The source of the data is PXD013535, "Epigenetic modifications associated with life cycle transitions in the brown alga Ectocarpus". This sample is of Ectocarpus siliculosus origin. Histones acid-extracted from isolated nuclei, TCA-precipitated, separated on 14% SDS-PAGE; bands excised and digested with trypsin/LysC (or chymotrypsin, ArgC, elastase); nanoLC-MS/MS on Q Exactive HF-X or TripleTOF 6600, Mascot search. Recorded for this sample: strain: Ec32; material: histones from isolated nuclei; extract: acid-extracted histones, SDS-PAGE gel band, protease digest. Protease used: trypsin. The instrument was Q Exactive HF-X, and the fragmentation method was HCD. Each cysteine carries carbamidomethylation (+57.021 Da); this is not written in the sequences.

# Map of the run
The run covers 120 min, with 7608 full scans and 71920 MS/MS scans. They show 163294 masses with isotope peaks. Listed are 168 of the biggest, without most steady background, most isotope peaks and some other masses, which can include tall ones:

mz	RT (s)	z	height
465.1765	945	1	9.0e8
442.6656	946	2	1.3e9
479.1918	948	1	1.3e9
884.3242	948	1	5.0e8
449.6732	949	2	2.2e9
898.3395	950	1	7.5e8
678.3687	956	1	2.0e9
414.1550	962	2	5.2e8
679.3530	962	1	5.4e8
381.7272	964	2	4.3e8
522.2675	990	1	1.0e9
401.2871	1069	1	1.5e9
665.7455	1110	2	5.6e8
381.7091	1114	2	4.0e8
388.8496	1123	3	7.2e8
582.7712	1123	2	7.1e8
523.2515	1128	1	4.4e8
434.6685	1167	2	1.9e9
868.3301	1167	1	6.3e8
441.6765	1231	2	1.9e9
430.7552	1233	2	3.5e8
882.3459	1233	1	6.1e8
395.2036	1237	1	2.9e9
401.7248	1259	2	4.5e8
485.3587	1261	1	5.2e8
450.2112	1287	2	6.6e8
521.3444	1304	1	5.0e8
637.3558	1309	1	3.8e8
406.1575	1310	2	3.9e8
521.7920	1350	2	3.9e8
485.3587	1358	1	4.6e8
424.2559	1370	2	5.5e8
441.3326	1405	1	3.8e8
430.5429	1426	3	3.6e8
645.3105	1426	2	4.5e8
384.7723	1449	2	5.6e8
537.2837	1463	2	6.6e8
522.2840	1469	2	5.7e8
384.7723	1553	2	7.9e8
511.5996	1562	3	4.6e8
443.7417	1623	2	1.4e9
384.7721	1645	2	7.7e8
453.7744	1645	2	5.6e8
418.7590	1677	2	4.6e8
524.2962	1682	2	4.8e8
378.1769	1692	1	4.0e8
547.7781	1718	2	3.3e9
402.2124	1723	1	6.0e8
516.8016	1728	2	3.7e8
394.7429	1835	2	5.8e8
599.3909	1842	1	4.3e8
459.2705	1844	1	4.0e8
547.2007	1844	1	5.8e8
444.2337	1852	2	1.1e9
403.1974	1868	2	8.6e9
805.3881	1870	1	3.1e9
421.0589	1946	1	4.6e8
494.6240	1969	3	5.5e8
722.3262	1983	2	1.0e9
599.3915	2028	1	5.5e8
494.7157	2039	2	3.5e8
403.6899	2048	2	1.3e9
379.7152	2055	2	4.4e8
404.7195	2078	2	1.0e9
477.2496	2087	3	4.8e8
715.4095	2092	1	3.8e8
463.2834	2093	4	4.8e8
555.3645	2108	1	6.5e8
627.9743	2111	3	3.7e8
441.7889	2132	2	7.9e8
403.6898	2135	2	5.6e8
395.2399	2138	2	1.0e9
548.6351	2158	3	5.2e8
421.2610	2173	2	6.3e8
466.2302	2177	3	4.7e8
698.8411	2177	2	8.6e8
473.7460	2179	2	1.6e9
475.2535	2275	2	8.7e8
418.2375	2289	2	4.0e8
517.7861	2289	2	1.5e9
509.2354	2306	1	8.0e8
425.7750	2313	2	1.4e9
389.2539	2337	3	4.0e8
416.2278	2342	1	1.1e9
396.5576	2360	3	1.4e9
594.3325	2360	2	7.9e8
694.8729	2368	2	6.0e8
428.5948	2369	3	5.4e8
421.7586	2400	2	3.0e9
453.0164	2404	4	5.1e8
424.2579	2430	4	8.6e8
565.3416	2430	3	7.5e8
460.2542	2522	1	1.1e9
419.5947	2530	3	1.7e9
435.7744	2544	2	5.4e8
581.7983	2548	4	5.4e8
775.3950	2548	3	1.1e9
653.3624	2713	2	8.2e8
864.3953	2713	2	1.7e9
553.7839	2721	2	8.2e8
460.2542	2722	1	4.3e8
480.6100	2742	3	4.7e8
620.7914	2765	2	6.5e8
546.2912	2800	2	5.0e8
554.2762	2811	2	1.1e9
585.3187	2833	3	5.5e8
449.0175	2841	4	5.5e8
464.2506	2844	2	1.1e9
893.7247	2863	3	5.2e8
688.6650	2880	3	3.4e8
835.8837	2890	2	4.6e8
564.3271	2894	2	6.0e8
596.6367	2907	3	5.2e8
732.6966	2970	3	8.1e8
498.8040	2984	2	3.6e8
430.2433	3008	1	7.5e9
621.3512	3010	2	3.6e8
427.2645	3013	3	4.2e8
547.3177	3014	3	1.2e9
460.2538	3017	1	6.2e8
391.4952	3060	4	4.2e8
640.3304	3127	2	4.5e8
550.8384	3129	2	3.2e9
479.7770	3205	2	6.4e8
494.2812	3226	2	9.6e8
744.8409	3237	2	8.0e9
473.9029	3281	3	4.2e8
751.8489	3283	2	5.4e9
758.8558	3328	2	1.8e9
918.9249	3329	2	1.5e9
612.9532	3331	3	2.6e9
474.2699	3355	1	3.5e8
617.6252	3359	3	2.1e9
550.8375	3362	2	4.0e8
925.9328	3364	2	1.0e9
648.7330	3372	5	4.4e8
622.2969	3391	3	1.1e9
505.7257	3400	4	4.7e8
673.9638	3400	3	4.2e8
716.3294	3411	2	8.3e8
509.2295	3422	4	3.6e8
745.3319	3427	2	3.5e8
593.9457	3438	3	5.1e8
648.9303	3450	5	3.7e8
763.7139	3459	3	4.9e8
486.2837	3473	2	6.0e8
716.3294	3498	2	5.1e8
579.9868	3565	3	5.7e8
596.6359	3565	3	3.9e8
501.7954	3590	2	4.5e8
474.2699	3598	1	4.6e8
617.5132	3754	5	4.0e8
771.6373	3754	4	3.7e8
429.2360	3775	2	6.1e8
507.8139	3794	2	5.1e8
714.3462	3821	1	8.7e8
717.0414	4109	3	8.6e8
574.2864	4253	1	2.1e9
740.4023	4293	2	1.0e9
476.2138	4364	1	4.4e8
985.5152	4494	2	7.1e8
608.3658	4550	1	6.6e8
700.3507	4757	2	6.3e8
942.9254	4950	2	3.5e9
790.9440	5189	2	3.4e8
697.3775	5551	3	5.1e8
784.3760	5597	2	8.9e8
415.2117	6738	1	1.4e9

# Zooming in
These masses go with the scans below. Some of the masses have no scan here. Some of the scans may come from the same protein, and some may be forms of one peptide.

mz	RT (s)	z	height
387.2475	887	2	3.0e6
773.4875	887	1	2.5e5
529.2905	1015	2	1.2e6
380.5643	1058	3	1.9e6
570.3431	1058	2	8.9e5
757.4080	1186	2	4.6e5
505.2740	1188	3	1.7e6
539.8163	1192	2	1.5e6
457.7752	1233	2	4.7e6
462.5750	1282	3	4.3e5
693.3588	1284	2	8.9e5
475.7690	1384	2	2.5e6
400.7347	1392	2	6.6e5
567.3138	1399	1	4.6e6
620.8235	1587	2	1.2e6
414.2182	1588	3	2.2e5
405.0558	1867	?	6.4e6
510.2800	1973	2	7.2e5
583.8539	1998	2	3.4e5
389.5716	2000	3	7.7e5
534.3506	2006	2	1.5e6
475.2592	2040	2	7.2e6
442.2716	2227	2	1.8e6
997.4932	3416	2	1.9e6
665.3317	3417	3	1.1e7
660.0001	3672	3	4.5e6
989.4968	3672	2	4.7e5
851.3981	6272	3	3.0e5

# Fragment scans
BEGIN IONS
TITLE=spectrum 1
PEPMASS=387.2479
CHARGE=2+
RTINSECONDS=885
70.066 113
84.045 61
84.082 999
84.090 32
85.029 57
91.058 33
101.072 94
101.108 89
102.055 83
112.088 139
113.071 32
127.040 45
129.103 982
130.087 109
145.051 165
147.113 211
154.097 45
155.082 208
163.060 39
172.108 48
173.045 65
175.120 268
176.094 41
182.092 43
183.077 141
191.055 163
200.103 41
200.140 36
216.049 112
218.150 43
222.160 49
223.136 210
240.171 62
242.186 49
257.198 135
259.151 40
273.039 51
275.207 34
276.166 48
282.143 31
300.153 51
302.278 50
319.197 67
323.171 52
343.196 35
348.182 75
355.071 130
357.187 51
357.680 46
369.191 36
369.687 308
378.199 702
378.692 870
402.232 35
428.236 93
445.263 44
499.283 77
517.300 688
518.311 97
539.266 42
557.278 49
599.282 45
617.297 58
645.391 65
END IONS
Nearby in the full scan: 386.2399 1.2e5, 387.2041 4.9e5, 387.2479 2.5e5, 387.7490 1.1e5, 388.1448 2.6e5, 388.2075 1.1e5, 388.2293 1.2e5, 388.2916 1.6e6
Top hit: KKPTTAK (highly likely, 95%)
Fragment annotation:
y1 147.113
y2 218.150
y3 319.197
y5 517.300
y5²⁺ 259.151
y6 645.391
b2 257.198
y1-H2O 129.103
y1-NH3 130.087
y2-H2O 200.140
y4-H2O 402.232
y5-H2O 499.283
b2-NH3 240.171
a1 101.108
imm(P) 70.066
imm(K-NH3) 84.082

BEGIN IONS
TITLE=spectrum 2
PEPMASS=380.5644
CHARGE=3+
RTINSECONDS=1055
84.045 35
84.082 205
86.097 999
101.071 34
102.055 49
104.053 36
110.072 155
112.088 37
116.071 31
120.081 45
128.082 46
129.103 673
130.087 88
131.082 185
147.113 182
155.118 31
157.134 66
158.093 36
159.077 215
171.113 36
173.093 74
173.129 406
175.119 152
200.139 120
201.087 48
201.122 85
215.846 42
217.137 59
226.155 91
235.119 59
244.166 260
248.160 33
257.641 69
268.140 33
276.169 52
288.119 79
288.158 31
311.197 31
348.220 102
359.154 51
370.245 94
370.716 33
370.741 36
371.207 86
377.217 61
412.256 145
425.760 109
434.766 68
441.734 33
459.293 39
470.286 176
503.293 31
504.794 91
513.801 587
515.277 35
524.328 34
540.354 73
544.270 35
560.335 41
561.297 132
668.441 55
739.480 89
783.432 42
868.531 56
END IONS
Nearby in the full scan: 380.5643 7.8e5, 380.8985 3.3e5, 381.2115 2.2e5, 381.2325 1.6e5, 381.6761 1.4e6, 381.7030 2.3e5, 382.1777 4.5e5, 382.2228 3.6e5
Top hit: LSAEAKKPAPK (almost certain, 99%)
Fragment annotation:
y1 147.113
y2 244.166
y4 412.256
y5 540.354
y6 668.441
y7 739.480
y7²⁺ 370.245
y8 868.531
y8²⁺ 434.766
y9²⁺ 470.286
y10²⁺ 513.801
b2 201.122
y1-H2O 129.103
y1-NH3 130.087
y2-H2O 226.155
y8-H2O²⁺ 425.760
y10-H2O²⁺ 504.794
a2 173.129
int SA-CO 131.082
int SA 159.077
int AE-CO 173.093
int AK 200.139
int AE 201.087
int SAE 288.119
int SAEA 359.154
imm(E-H2O) 84.045
imm(K-NH3) 84.082
imm(L/I) 86.097
imm(E) 102.055

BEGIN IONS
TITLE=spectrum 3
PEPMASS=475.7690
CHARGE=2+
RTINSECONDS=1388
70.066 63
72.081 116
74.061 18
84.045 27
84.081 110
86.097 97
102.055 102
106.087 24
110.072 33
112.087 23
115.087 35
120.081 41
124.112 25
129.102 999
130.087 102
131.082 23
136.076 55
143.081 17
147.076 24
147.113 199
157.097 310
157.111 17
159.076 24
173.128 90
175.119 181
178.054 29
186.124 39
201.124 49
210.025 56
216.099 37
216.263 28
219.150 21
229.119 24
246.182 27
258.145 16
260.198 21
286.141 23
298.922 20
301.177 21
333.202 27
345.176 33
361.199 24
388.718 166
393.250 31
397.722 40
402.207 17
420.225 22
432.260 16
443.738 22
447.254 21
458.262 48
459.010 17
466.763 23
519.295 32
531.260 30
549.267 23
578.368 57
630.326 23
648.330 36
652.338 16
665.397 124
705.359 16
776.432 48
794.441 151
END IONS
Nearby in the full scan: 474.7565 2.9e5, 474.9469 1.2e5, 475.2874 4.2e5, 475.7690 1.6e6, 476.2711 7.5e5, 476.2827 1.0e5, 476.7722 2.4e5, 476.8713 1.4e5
Top hit: GVESGKFVK (almost certain, 99%)
Fragment annotation:
y1 147.113
y2 246.182
y3 393.250
y5 578.368
y6 665.397
y6²⁺ 333.202
y7 794.441
y7²⁺ 397.722
y8²⁺ 447.254
b2 157.097
b3 286.141
b7 705.359
y1-NH3 130.087
y7-H2O 776.432
y7-H2O²⁺ 388.718
a2 129.102
a3 258.145
precursor-H2O²⁺ 466.763
int GK 186.124
int VE-CO 201.124
int VE 229.119
int SGKF 420.225
int GKFV 432.260
imm(V) 72.081
imm(E-H2O) 84.045
imm(K-NH3) 84.081
imm(E) 102.055
imm(F) 120.081

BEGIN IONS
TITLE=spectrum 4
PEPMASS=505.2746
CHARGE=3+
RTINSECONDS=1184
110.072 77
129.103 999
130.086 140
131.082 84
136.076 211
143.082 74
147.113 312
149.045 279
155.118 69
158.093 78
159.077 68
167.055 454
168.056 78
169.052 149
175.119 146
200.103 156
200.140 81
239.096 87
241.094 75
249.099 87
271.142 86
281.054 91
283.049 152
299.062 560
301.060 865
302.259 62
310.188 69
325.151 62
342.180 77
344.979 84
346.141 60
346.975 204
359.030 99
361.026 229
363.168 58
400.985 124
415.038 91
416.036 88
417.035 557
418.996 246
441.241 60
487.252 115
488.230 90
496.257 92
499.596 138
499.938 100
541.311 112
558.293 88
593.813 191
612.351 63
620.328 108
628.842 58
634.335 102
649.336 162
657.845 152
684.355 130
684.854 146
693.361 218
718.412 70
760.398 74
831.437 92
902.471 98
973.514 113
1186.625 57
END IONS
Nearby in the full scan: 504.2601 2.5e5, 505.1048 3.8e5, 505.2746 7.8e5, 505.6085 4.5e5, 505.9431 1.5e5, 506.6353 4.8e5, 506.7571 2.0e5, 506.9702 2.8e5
Top hit: KAQAAAAAAEREAQK (almost certain, 99%)
Fragment annotation:
y1 147.113
y6 760.398
y7 831.437
y8 902.471
y9 973.514
y9²⁺ 487.252
y11²⁺ 558.293
y12 1186.625
y12²⁺ 593.813
y13²⁺ 657.845
y14²⁺ 693.361
b2 200.140
b6 541.311
b7 612.351
b13²⁺ 620.328
b14²⁺ 684.355
y1-H2O 129.103
y1-NH3 130.086
y13-NH3²⁺ 649.336
y14-NH3²⁺ 684.854
b3-H2O 310.188
precursor-NH3³⁺ 499.596
int AQA 271.142
int AQAA 342.180

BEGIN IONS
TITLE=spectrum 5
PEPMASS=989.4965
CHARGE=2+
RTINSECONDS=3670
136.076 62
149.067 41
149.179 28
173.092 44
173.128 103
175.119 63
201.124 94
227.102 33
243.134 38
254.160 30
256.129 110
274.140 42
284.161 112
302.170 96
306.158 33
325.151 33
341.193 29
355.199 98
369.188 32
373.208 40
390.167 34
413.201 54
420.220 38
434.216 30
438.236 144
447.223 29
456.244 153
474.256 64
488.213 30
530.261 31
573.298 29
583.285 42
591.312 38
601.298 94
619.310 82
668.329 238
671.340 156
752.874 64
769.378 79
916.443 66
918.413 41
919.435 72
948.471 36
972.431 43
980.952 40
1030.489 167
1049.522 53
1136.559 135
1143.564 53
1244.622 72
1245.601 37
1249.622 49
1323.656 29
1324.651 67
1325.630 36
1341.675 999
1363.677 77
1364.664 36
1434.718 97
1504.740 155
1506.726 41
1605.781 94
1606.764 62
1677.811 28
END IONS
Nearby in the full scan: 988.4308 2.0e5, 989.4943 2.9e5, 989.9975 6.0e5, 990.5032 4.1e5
Top hit: SITATYPTLNFTPHQMR (almost certain, 99%)
Fragment annotation:
y1 175.119
y2 306.158
y3 434.216
y5 668.329
y6 769.378
y7 916.443
y8 1030.489
y9 1143.564
y10 1244.622
y11 1341.675
y11²⁺ 671.340
y12 1504.740
y12²⁺ 752.874
y13 1605.781
b2 201.124
b3 302.170
b4 373.208
b5 474.256
y11-H2O 1323.656
y11-NH3 1324.651
b3-H2O 284.161
b4-H2O 355.199
b5-H2O 456.244
b6-H2O 619.310
a2 173.128
int TA 173.092
int TAT-H2O 256.129
int TAT 274.140
imm(Y) 136.076

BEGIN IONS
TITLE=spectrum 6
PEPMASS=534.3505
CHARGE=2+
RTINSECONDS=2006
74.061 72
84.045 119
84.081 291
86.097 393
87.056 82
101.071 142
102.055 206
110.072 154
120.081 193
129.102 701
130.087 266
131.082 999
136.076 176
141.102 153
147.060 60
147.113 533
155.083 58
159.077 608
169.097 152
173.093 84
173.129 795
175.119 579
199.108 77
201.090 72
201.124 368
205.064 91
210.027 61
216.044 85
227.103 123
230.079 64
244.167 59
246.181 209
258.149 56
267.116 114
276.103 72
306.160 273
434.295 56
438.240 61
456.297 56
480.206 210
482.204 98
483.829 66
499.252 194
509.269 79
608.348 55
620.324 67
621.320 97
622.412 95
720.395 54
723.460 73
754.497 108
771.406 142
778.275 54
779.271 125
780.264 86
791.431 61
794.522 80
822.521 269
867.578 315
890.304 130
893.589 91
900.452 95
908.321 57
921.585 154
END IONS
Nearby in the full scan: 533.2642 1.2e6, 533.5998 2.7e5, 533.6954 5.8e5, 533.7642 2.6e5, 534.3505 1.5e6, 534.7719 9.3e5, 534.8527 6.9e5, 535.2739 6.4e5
Top hit: TVLGRPVVVK (almost certain, 99%)
Fragment annotation:
y1 147.113
y2 246.181
y7 754.497
y8 867.578
y8²⁺ 434.295
y9²⁺ 483.829
b2 201.124
b7 723.460
b8 822.521
b9 921.585
y1-H2O 129.102
y1-NH3 130.087
a1 74.061
a2 173.129
a8 794.522
a9 893.589
imm(K-NH3) 84.081
imm(L/I) 86.097

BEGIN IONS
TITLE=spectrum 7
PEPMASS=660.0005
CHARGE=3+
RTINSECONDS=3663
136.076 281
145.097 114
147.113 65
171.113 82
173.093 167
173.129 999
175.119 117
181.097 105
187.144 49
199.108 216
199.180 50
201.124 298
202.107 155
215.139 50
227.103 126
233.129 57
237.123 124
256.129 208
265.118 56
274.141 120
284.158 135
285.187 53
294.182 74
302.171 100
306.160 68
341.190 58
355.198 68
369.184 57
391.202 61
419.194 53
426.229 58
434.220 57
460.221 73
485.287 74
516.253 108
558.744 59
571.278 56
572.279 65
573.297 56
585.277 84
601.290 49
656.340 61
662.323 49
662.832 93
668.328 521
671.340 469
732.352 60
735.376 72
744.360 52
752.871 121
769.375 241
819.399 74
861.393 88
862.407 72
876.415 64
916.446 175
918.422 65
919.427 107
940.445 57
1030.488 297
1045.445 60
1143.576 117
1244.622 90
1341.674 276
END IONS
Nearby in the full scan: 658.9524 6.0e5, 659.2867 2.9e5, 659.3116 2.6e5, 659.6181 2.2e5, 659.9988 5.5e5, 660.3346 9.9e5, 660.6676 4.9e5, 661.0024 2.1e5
Same neutral mass as scan 5, in a different charge state and at about the same time. Shared peaks include scan 5's y6, y7, y8, y9, y10, y11, y11²⁺ and y12²⁺.
Top hit: SITATYPTLNFTPHQMR (almost certain, 99%)
Fragment annotation:
y1 175.119
y2 306.160
y3 434.220
y4 571.278
y5 668.328
y6 769.375
y7 916.446
y8 1030.488
y9 1143.576
y10 1244.622
y11 1341.674
y11²⁺ 671.340
y12²⁺ 752.871
b2 201.124
b3 302.171
y11-NH3²⁺ 662.832
y12-NH3²⁺ 744.360
b3-H2O 284.158
b4-H2O 355.198
a2 173.129
int TA-CO 145.097
int PT-CO 171.113
int TA 173.093
int PT-H2O 181.097
int IT-CO 187.144
int PT 199.108
int IT 215.139
int TY-CO 237.123
int TAT-H2O 256.129
int TY 265.118
int TAT 274.141
int NFTP 460.221
imm(Y) 136.076

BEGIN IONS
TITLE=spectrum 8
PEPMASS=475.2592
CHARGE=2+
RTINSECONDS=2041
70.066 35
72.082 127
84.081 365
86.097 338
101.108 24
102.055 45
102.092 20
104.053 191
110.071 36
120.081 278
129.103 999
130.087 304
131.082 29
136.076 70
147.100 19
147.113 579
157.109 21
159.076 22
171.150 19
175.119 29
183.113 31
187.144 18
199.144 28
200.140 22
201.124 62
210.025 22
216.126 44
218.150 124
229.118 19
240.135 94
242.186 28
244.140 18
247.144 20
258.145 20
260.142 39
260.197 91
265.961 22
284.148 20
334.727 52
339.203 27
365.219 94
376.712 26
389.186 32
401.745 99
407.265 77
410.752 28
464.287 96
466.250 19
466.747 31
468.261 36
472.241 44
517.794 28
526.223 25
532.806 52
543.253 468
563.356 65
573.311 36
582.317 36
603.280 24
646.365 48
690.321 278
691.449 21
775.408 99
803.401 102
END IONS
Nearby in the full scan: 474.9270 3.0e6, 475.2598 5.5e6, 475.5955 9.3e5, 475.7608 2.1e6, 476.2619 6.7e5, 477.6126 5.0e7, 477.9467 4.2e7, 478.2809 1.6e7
Top hit: RSPSDFLK (about even, 60%)
Fragment annotation:
y1 147.113
y2 260.197
y3 407.265
b2 244.140
b5 543.253
b6 690.321
b7 803.401
y1-H2O 129.103
y1-NH3 130.087
y2-H2O 242.186
b5-NH3 526.223
a7 775.408
precursor-H2O²⁺ 466.250
precursor-NH3²⁺ 466.747
imm(P) 70.066
imm(K-NH3) 84.081
imm(L/I) 86.097
imm(K) 101.108
imm(F) 120.081
Likely co-fragmented peptide: MKEVDEKVVFAK, 3+, precursor 474.93. Ions: y2 218.150, b2 260.142, y3 365.219, b3 389.186, y4 464.287, y5 563.356, b5 603.280, y6 691.449

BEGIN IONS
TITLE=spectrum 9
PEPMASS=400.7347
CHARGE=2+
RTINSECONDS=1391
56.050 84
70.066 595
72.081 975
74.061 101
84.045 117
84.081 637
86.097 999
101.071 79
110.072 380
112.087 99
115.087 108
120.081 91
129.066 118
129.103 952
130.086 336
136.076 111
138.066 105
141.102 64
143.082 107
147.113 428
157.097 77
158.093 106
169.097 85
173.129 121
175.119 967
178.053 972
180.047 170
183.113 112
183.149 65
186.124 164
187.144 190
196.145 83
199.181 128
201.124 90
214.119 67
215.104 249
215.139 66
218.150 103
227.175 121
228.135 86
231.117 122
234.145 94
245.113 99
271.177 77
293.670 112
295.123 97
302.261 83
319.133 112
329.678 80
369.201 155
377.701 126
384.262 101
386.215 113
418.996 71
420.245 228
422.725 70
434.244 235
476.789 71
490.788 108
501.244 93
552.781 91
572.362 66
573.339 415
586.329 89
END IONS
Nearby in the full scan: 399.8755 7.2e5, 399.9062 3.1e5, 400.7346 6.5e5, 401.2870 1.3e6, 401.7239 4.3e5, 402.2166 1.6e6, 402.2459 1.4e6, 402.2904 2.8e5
Top hit: AGVGAAAGVK (highly likely, 90%)
Fragment annotation:
y1 147.113
y7 573.339
b2 129.066
b3 228.135
y1-H2O 129.103
y1-NH3 130.086
a2 101.071
imm(V) 72.081
imm(K-NH3) 84.081

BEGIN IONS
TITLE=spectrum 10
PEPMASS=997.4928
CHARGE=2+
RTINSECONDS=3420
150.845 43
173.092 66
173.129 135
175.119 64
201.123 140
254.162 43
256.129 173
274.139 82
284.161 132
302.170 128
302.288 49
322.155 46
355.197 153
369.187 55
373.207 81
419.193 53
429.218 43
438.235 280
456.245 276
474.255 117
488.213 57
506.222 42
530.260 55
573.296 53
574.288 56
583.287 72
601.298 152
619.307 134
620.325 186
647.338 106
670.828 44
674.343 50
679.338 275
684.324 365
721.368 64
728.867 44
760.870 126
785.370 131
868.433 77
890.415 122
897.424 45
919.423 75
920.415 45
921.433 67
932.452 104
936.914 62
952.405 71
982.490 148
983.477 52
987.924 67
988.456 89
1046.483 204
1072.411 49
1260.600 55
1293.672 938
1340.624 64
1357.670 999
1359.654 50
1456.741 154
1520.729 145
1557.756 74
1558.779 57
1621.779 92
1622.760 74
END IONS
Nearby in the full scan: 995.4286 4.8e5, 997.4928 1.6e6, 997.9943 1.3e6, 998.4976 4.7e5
Against scan 7, this peptide measures about 15.99 Da heavier. Shared peaks include that scan's b2, b3 and y1. Shifted by that mass: scan 7's y2 to 322.155, y5 to 684.324, y6 to 785.370, y8 to 1046.483, y11 to 1357.670.
Top hit: SITATYPTLNFTPHQM(ox)R (almost certain, 99%)
Fragment annotation:
y1 175.119
y2 322.155
y5 684.324
y6 785.370
y8 1046.483
y11 1357.670
y11²⁺ 679.338
y12 1520.729
y12²⁺ 760.870
y13 1621.779
b2 201.123
b3 302.170
b4 373.207
b5 474.255
y5-CH4SO 620.325
y8-CH4SO 982.490
y11-CH4SO 1293.672
y11-CH4SO²⁺ 647.338
y11-NH3²⁺ 670.828
y12-CH4SO 1456.741
y12-CH4SO²⁺ 728.867
b3-H2O 284.161
b4-H2O 355.197
b5-H2O 456.245
b6-H2O 619.307
a2 173.129
int TA 173.092
int TAT-H2O 256.129
int TAT 274.139

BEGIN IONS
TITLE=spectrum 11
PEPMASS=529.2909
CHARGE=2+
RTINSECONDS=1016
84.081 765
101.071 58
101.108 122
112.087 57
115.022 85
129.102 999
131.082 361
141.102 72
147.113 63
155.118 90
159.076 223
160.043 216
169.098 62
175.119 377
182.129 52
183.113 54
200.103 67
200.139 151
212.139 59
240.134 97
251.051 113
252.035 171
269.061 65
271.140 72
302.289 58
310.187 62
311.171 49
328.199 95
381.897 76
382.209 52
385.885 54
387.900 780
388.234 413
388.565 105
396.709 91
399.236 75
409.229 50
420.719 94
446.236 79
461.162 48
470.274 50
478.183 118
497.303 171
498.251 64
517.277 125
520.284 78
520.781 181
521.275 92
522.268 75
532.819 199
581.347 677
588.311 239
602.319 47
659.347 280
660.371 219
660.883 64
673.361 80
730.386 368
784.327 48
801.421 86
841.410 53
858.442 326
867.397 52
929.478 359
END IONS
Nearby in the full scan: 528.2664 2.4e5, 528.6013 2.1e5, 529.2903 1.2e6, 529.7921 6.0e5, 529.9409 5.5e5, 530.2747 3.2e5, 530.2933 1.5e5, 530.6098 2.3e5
Relative to scan 4, this peptide measures about 456.23 Da lighter. Recurring here: scan 4's b2. Moved by the same mass: scan 4's y8 to 446.236 (y4 here), y9 to 517.277 (y5 here), y12 to 730.386 (y8 here).
Top hit: KAQAAAAAAER (almost certain, 99%)
Fragment annotation:
y1 175.119
y4 446.236
y5 517.277
y6 588.311
y7 659.347
y8 730.386
y9 858.442
y10 929.478
b2 200.139
b3 328.199
b4 399.236
b5 470.274
y9-NH3 841.410
y9-H2O²⁺ 420.719
b2-H2O 182.129
b2-NH3 183.113
b3-H2O 310.187
b3-NH3 311.171
b4-NH3 382.209
a1 101.108
precursor-H2O²⁺ 520.284
precursor-NH3²⁺ 520.781
int AQA 271.140
imm(K-NH3) 84.081
imm(Q) 101.071
imm(R-NH3) 112.087

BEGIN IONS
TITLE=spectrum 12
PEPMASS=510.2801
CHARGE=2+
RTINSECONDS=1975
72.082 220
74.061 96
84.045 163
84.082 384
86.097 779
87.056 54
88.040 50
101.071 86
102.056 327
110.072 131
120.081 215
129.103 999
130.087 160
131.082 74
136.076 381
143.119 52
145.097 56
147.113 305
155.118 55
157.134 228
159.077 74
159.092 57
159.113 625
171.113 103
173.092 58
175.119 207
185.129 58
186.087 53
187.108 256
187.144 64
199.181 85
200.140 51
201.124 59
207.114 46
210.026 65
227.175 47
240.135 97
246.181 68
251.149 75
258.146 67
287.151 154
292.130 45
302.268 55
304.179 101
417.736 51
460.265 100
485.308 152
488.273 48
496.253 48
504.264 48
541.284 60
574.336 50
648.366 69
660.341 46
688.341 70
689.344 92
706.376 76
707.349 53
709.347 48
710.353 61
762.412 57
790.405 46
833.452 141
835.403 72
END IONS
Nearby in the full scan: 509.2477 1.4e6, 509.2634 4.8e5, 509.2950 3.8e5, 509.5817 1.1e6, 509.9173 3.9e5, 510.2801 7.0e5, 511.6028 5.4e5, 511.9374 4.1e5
Top hit: SVANYPAAVK (almost certain, 99%)
Fragment annotation:
y1 147.113
y2 246.181
y5 485.308
y6 648.366
y7 762.412
y8 833.452
b2 187.108
b3 258.146
y1-H2O 129.103
y1-NH3 130.087
b3-H2O 240.135
a2 159.113
imm(V) 72.082
imm(K-NH3) 84.082
imm(N) 87.056
imm(Y) 136.076

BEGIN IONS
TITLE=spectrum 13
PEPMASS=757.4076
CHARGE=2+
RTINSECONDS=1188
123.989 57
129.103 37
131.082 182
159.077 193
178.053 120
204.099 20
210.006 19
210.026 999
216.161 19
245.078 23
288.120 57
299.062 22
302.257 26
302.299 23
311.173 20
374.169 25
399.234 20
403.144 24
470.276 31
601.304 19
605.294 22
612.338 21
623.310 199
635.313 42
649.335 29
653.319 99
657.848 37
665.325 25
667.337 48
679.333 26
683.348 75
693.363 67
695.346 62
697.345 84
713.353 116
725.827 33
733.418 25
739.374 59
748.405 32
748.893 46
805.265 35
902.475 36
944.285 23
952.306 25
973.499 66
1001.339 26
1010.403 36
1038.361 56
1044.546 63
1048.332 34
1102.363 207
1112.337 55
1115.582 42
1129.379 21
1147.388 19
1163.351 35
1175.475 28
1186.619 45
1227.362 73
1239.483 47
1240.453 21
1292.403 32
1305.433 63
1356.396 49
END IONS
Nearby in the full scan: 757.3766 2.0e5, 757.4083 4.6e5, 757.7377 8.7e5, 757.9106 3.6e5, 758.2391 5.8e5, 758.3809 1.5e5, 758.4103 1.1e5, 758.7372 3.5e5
Same neutral mass as scan 4, at another charge and at about the same time. Shared peaks include scan 4's b7, y8, y9, y12, y13²⁺ and y14²⁺.
Top hit: KAQAAAAAAEREAQK (highly likely, 90%)
Fragment annotation:
y8 902.475
y9 973.499
y10 1044.546
y11 1115.582
y12 1186.619
y13²⁺ 657.848
y14²⁺ 693.363
b4 399.234
b5 470.276
b7 612.338
y1-H2O 129.103
y13-NH3²⁺ 649.335
b3-NH3 311.173
precursor-H2O²⁺ 748.405
precursor-NH3²⁺ 748.893

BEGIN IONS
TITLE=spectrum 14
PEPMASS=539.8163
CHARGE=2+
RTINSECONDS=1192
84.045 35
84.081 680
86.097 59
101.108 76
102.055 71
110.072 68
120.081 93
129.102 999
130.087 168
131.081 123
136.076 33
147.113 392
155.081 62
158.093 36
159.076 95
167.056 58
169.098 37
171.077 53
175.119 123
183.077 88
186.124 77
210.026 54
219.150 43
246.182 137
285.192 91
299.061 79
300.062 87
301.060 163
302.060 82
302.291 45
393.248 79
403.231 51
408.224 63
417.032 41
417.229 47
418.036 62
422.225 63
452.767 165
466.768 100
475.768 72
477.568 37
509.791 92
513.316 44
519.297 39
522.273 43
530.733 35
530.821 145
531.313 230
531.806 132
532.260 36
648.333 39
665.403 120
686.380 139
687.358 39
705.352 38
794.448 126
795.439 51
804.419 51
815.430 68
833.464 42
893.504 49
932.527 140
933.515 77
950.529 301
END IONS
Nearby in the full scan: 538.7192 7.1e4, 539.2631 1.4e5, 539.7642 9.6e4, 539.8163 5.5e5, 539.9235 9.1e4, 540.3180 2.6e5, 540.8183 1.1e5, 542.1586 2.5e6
Relative to scan 3, the neutral mass is about 128.09 Da heavier. Recurring here: that scan's y1, y2, y3, y6 and y7. Moved by the same mass: scan 3's b2 to 285.192 (b3 here), b7 to 833.464 (b8 here).
Top hit: KGVESGKFVK (almost certain, 99%)
Fragment annotation:
y1 147.113
y2 246.182
y3 393.248
y6 665.403
y7 794.448
y8 893.504
y9 950.529
y9²⁺ 475.768
b2 186.124
b3 285.192
b7 686.380
b8 833.464
b8²⁺ 417.229
b9 932.527
b9²⁺ 466.768
y1-H2O 129.102
y1-NH3 130.087
y9-NH3 933.515
b2-NH3 169.098
b8-H2O 815.430
b8-H2O²⁺ 408.224
a1 101.108
precursor-H2O²⁺ 530.821
precursor-NH3²⁺ 531.313
imm(E-H2O) 84.045
imm(K-NH3) 84.081
imm(E) 102.055
imm(F) 120.081

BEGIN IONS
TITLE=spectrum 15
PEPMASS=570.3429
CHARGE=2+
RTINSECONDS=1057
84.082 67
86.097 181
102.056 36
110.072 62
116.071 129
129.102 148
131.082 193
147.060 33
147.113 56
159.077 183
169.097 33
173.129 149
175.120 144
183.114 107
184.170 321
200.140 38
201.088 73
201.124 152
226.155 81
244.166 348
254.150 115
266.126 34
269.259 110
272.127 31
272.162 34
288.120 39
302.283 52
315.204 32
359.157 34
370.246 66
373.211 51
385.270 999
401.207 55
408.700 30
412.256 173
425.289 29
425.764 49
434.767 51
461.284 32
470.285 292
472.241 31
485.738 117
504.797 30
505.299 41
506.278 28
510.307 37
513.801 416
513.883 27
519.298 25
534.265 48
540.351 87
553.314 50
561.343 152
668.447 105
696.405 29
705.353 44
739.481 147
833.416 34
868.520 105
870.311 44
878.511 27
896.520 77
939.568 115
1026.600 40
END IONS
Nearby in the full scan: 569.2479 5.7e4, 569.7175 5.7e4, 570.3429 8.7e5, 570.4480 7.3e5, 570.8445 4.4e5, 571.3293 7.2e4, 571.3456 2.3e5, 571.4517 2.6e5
The same neutral mass as scan 2, in a different charge state and at about the same time. Recurring here: scan 2's y5, y6, y7, y7²⁺, y8, y8²⁺, y9²⁺ and y10²⁺.
Top hit: LSAEAKKPAPK (almost certain, 99%)
Fragment annotation:
y1 147.113
y2 244.166
y3 315.204
y4 412.256
y5 540.351
y6 668.447
y7 739.481
y7²⁺ 370.246
y8 868.520
y8²⁺ 434.767
y9 939.568
y9²⁺ 470.285
y10 1026.600
y10²⁺ 513.801
b2 201.124
b3 272.162
b4 401.207
b5 472.241
b9 896.520
y1-H2O 129.102
y2-H2O 226.155
y8-H2O²⁺ 425.764
y9-H2O²⁺ 461.284
y10-H2O²⁺ 504.797
b2-H2O 183.114
b3-H2O 254.150
b9-H2O 878.511
a2 173.129
a4 373.211
precursor-H2O²⁺ 561.343
int SA-CO 131.082
int SA 159.077
int PA 169.097
int AK 200.140
int AE 201.088
int AEA 272.127
int SAE 288.120
int SAEA 359.157
int AKKP 425.289
imm(K-NH3) 84.082
imm(L/I) 86.097
imm(E) 102.056

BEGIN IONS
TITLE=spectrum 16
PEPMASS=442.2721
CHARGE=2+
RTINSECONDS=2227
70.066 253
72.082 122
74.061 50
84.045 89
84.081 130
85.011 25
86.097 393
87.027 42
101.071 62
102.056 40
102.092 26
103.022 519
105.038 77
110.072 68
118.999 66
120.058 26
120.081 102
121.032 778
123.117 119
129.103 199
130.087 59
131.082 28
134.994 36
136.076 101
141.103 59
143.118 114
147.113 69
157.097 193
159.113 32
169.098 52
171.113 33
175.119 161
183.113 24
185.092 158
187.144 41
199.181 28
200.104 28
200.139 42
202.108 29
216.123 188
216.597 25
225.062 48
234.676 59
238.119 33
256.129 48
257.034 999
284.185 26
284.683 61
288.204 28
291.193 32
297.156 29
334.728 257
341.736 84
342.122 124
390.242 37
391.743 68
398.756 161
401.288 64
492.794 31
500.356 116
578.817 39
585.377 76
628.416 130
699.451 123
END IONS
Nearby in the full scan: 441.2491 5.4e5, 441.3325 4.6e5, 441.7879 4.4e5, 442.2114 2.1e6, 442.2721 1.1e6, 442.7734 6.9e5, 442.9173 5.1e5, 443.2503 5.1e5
Top hit: SPAQVIIR (almost certain, 99%)
Fragment annotation:
y1 175.119
y2 288.204
y3 401.288
y4 500.356
y5 628.416
y6 699.451
y7²⁺ 398.756
b2 185.092
b3 256.129
y7-NH3²⁺ 390.242
b3-H2O 238.119
a2 157.097
int PAQ 297.156
imm(P) 70.066
imm(V) 72.082
imm(Q-NH3) 84.045
imm(L/I) 86.097
imm(Q) 101.071

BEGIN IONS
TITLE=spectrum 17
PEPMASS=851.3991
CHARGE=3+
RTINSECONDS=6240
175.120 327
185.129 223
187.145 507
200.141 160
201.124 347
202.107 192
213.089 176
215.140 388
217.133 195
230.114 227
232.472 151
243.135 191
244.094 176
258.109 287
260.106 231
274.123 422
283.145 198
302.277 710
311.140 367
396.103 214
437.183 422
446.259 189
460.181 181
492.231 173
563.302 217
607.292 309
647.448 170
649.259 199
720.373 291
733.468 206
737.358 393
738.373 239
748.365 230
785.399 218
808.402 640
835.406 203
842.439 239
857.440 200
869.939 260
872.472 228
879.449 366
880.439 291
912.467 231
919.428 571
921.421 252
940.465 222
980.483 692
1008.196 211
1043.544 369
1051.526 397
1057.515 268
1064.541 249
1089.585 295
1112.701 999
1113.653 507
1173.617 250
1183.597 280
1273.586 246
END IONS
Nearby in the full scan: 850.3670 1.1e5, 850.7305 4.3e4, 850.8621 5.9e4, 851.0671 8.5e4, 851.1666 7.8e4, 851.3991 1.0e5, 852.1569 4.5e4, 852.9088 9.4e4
Top hit: no confident match

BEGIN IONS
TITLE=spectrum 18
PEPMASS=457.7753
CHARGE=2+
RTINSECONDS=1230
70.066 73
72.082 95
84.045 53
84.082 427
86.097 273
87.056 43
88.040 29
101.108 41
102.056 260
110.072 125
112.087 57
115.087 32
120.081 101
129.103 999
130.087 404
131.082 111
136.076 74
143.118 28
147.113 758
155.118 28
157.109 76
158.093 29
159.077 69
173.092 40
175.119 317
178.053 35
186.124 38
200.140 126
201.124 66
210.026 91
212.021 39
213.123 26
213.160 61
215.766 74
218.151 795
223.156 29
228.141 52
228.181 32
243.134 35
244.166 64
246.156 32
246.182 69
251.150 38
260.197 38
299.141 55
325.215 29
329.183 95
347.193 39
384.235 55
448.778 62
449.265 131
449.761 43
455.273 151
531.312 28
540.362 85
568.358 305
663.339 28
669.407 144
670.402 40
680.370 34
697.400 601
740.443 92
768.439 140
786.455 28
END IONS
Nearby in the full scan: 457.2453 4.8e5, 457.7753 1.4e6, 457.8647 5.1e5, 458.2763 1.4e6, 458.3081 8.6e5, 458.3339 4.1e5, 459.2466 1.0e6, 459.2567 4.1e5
Top hit: RQVALEAK (highly likely, 85%); RAVGIAEAK (less likely, 10%)
The evidence is split between these peptides.
Fragment annotation (first sequence):
y1 147.113
y2 218.151
y3 347.193
y5 531.312
b3 384.235
b4 455.273
b4²⁺ 228.141
b5 568.358
b6 697.400
b7 768.439
y1-H2O 129.103
y1-NH3 130.087
y2-H2O 200.140
y2-NH3 201.124
y3-H2O 329.183
b6-NH3 680.370
a5 540.362
a6 669.407
a7 740.443
precursor-NH3²⁺ 449.265
int LE 243.134
imm(V) 72.082
imm(E-H2O) 84.045
imm(K-NH3) 84.082
imm(L/I) 86.097
imm(K) 101.108
imm(E) 102.056
imm(R-NH3) 112.087

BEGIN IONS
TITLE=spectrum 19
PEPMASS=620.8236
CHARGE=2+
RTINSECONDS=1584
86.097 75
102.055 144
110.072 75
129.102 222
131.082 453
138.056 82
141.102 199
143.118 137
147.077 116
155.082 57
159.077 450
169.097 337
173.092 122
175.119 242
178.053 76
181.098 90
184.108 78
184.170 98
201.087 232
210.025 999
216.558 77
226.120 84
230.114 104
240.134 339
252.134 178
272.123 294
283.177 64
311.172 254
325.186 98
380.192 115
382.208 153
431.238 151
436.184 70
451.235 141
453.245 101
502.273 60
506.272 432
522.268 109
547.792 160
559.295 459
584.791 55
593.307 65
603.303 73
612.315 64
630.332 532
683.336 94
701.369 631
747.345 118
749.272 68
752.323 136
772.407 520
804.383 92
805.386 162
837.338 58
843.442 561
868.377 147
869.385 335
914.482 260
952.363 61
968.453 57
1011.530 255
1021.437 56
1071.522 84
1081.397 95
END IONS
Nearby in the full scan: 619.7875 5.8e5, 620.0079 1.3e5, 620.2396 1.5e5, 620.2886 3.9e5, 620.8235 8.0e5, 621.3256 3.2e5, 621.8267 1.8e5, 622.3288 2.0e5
Top hit: AGTPAAAAAGAGAGAR (almost certain, 98%)
Fragment annotation:
y1 175.119
y5 431.238
y6 502.273
y7 559.295
y8 630.332
y9 701.369
y10 772.407
y11 843.442
y12 914.482
y13 1011.530
y13²⁺ 506.272
b3 230.114
y14-H2O²⁺ 547.792
b5-H2O 380.192
b6-H2O 451.235
b7-H2O 522.268
b8-H2O 593.307
precursor-NH3²⁺ 612.315
int PAA 240.134
int PAAA 311.172
int PAAAA 382.208
int PAAAAA 453.245

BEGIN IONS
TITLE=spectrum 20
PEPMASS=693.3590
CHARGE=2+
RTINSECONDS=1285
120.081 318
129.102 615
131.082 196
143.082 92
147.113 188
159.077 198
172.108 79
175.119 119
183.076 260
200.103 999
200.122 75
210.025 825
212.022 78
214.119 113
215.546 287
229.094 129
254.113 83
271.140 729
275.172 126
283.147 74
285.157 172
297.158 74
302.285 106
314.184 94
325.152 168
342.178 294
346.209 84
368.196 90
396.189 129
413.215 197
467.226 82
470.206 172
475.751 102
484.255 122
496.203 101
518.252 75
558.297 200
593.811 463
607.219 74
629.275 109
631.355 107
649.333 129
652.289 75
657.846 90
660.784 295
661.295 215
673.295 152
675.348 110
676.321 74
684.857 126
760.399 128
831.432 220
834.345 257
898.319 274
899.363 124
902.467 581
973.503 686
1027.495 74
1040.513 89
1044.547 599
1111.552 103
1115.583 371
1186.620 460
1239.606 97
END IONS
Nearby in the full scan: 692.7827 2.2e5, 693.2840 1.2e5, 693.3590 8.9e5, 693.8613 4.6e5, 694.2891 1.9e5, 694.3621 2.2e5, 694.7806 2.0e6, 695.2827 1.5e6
Compared with scan 13, this peptide measures about 128.10 Da lighter. The peaks in common include scan 13's y8, y9, y10, y11, y12 and y13²⁺. Shifted by that mass: scan 13's b4 to 271.140 (b3 here), b5 to 342.178 (b4 here).
Top hit: AQAAAAAAEREAQK (almost certain, 99%)
Fragment annotation:
y1 147.113
y2 275.172
y3 346.209
y5 631.355
y6 760.399
y7 831.432
y8 902.467
y9 973.503
y10 1044.547
y11 1115.583
y11²⁺ 558.297
y12 1186.620
y12²⁺ 593.811
y13²⁺ 657.846
b2 200.103
b3 271.140
b4 342.178
b5 413.215
b6 484.255
b11 1040.513
b12 1111.552
b13 1239.606
y1-H2O 129.102
y13-NH3²⁺ 649.333
b2-NH3 183.076
b3-NH3 254.113
b4-NH3 325.152
b5-NH3 396.189
b6-NH3 467.226
a2 172.108
a4 314.184
precursor-NH3²⁺ 684.857
int AA 143.082
int AAA 214.119
int AAAA 285.157

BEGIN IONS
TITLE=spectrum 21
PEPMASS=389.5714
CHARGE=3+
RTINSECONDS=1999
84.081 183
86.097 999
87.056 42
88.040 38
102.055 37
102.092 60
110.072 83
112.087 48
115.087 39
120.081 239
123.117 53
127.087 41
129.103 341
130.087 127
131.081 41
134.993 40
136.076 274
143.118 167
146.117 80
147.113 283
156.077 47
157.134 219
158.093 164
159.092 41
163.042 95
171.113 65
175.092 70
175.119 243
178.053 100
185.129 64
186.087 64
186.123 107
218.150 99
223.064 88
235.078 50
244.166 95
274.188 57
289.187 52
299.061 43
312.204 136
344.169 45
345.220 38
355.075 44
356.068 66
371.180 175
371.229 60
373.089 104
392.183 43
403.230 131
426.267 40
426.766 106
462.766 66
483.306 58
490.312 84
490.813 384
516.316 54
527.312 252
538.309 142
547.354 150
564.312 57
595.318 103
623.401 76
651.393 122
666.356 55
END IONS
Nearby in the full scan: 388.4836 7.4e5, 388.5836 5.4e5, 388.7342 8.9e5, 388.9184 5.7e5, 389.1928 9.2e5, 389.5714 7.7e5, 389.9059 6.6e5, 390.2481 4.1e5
Top hit: LGRPNLINAAK (almost certain, 99%)
Fragment annotation:
y1 147.113
y2 218.150
y3 289.187
y4 403.230
y5 516.316
y10²⁺ 527.312
b2 171.113
b5 538.309
b6 651.393
y1-H2O 129.103
y1-NH3 130.087
a2 143.118
a6 623.401
imm(K-NH3) 84.081
imm(L/I) 86.097
imm(N) 87.056
imm(R-NH3) 112.087

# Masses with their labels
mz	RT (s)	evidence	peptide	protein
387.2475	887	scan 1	KKPTTAK	Histone H1 (D7G189)
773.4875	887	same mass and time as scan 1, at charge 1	KKPTTAK	Histone H1 (D7G189)
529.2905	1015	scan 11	KAQAAAAAAER	Uncharacterized protein (D8LFM2)
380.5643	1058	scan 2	LSAEAKKPAPK	Histone H1 (D7G189)
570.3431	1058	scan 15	LSAEAKKPAPK	Histone H1 (D7G189)
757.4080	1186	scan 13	KAQAAAAAAEREAQK	Uncharacterized protein (D8LFM2)
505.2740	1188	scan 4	KAQAAAAAAEREAQK	Uncharacterized protein (D8LFM2)
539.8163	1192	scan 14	KGVESGKFVK	Histone H1 (D7G189)
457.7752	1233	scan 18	RQVALEAK	Uncharacterized protein (D8LFM2)
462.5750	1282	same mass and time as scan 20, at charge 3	AQAAAAAAEREAQK	Uncharacterized protein (D8LFM2)
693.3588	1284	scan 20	AQAAAAAAEREAQK	Uncharacterized protein (D8LFM2)
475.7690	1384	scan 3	GVESGKFVK	Histone H1 (D7G189)
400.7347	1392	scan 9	AGVGAAAGVK	Uncharacterized protein (D8LFM2)
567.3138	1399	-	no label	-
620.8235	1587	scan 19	AGTPAAAAAGAGAGAR	Uncharacterized protein (D8LFM2)
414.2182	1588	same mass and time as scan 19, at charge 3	AGTPAAAAAGAGAGAR	Uncharacterized protein (D8LFM2)
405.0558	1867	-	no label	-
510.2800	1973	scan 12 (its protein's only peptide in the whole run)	SVANYPAAVK	Uncharacterized protein (D8LN64) (rests on one peptide)
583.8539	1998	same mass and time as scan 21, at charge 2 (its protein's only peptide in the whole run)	LGRPNLINAAK	T-complex protein 1 subunit alpha (D8LQJ7) (rests on one peptide)
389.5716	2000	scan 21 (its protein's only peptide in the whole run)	LGRPNLINAAK	T-complex protein 1 subunit alpha (D8LQJ7) (rests on one peptide)
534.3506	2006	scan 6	TVLGRPVVVK	Lsm6
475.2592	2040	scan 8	RSPSDFLK (uncertain)	Lsm6, if the peptide is right
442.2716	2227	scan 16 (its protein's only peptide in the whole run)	SPAQVIIR	AKR (rests on one peptide)
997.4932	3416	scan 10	SITATYPTLNFTPHQM(ox)R	Histone H1 (D7G189)
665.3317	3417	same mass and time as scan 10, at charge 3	SITATYPTLNFTPHQM(ox)R	Histone H1 (D7G189)
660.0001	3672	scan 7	SITATYPTLNFTPHQMR	Histone H1 (D7G189)
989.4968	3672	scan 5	SITATYPTLNFTPHQMR	Histone H1 (D7G189)
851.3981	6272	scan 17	no label	-

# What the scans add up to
- Scans 1, 2, 3, 5, 7, 10, 14 and 15: 5 peptides of Histone H1 (Esi_0442_0012, D7G189). These scans cover residues 33-49, 54-63, 70-80 and 131-137 of its 163 residues.
- Scans 4, 9, 11, 13, 18, 19 and 20: 6 peptides of Uncharacterized protein (Esi_0015_0135, D8LFM2). These scans cover residues 496-521, 531-538 and 550-564 of its 595 residues.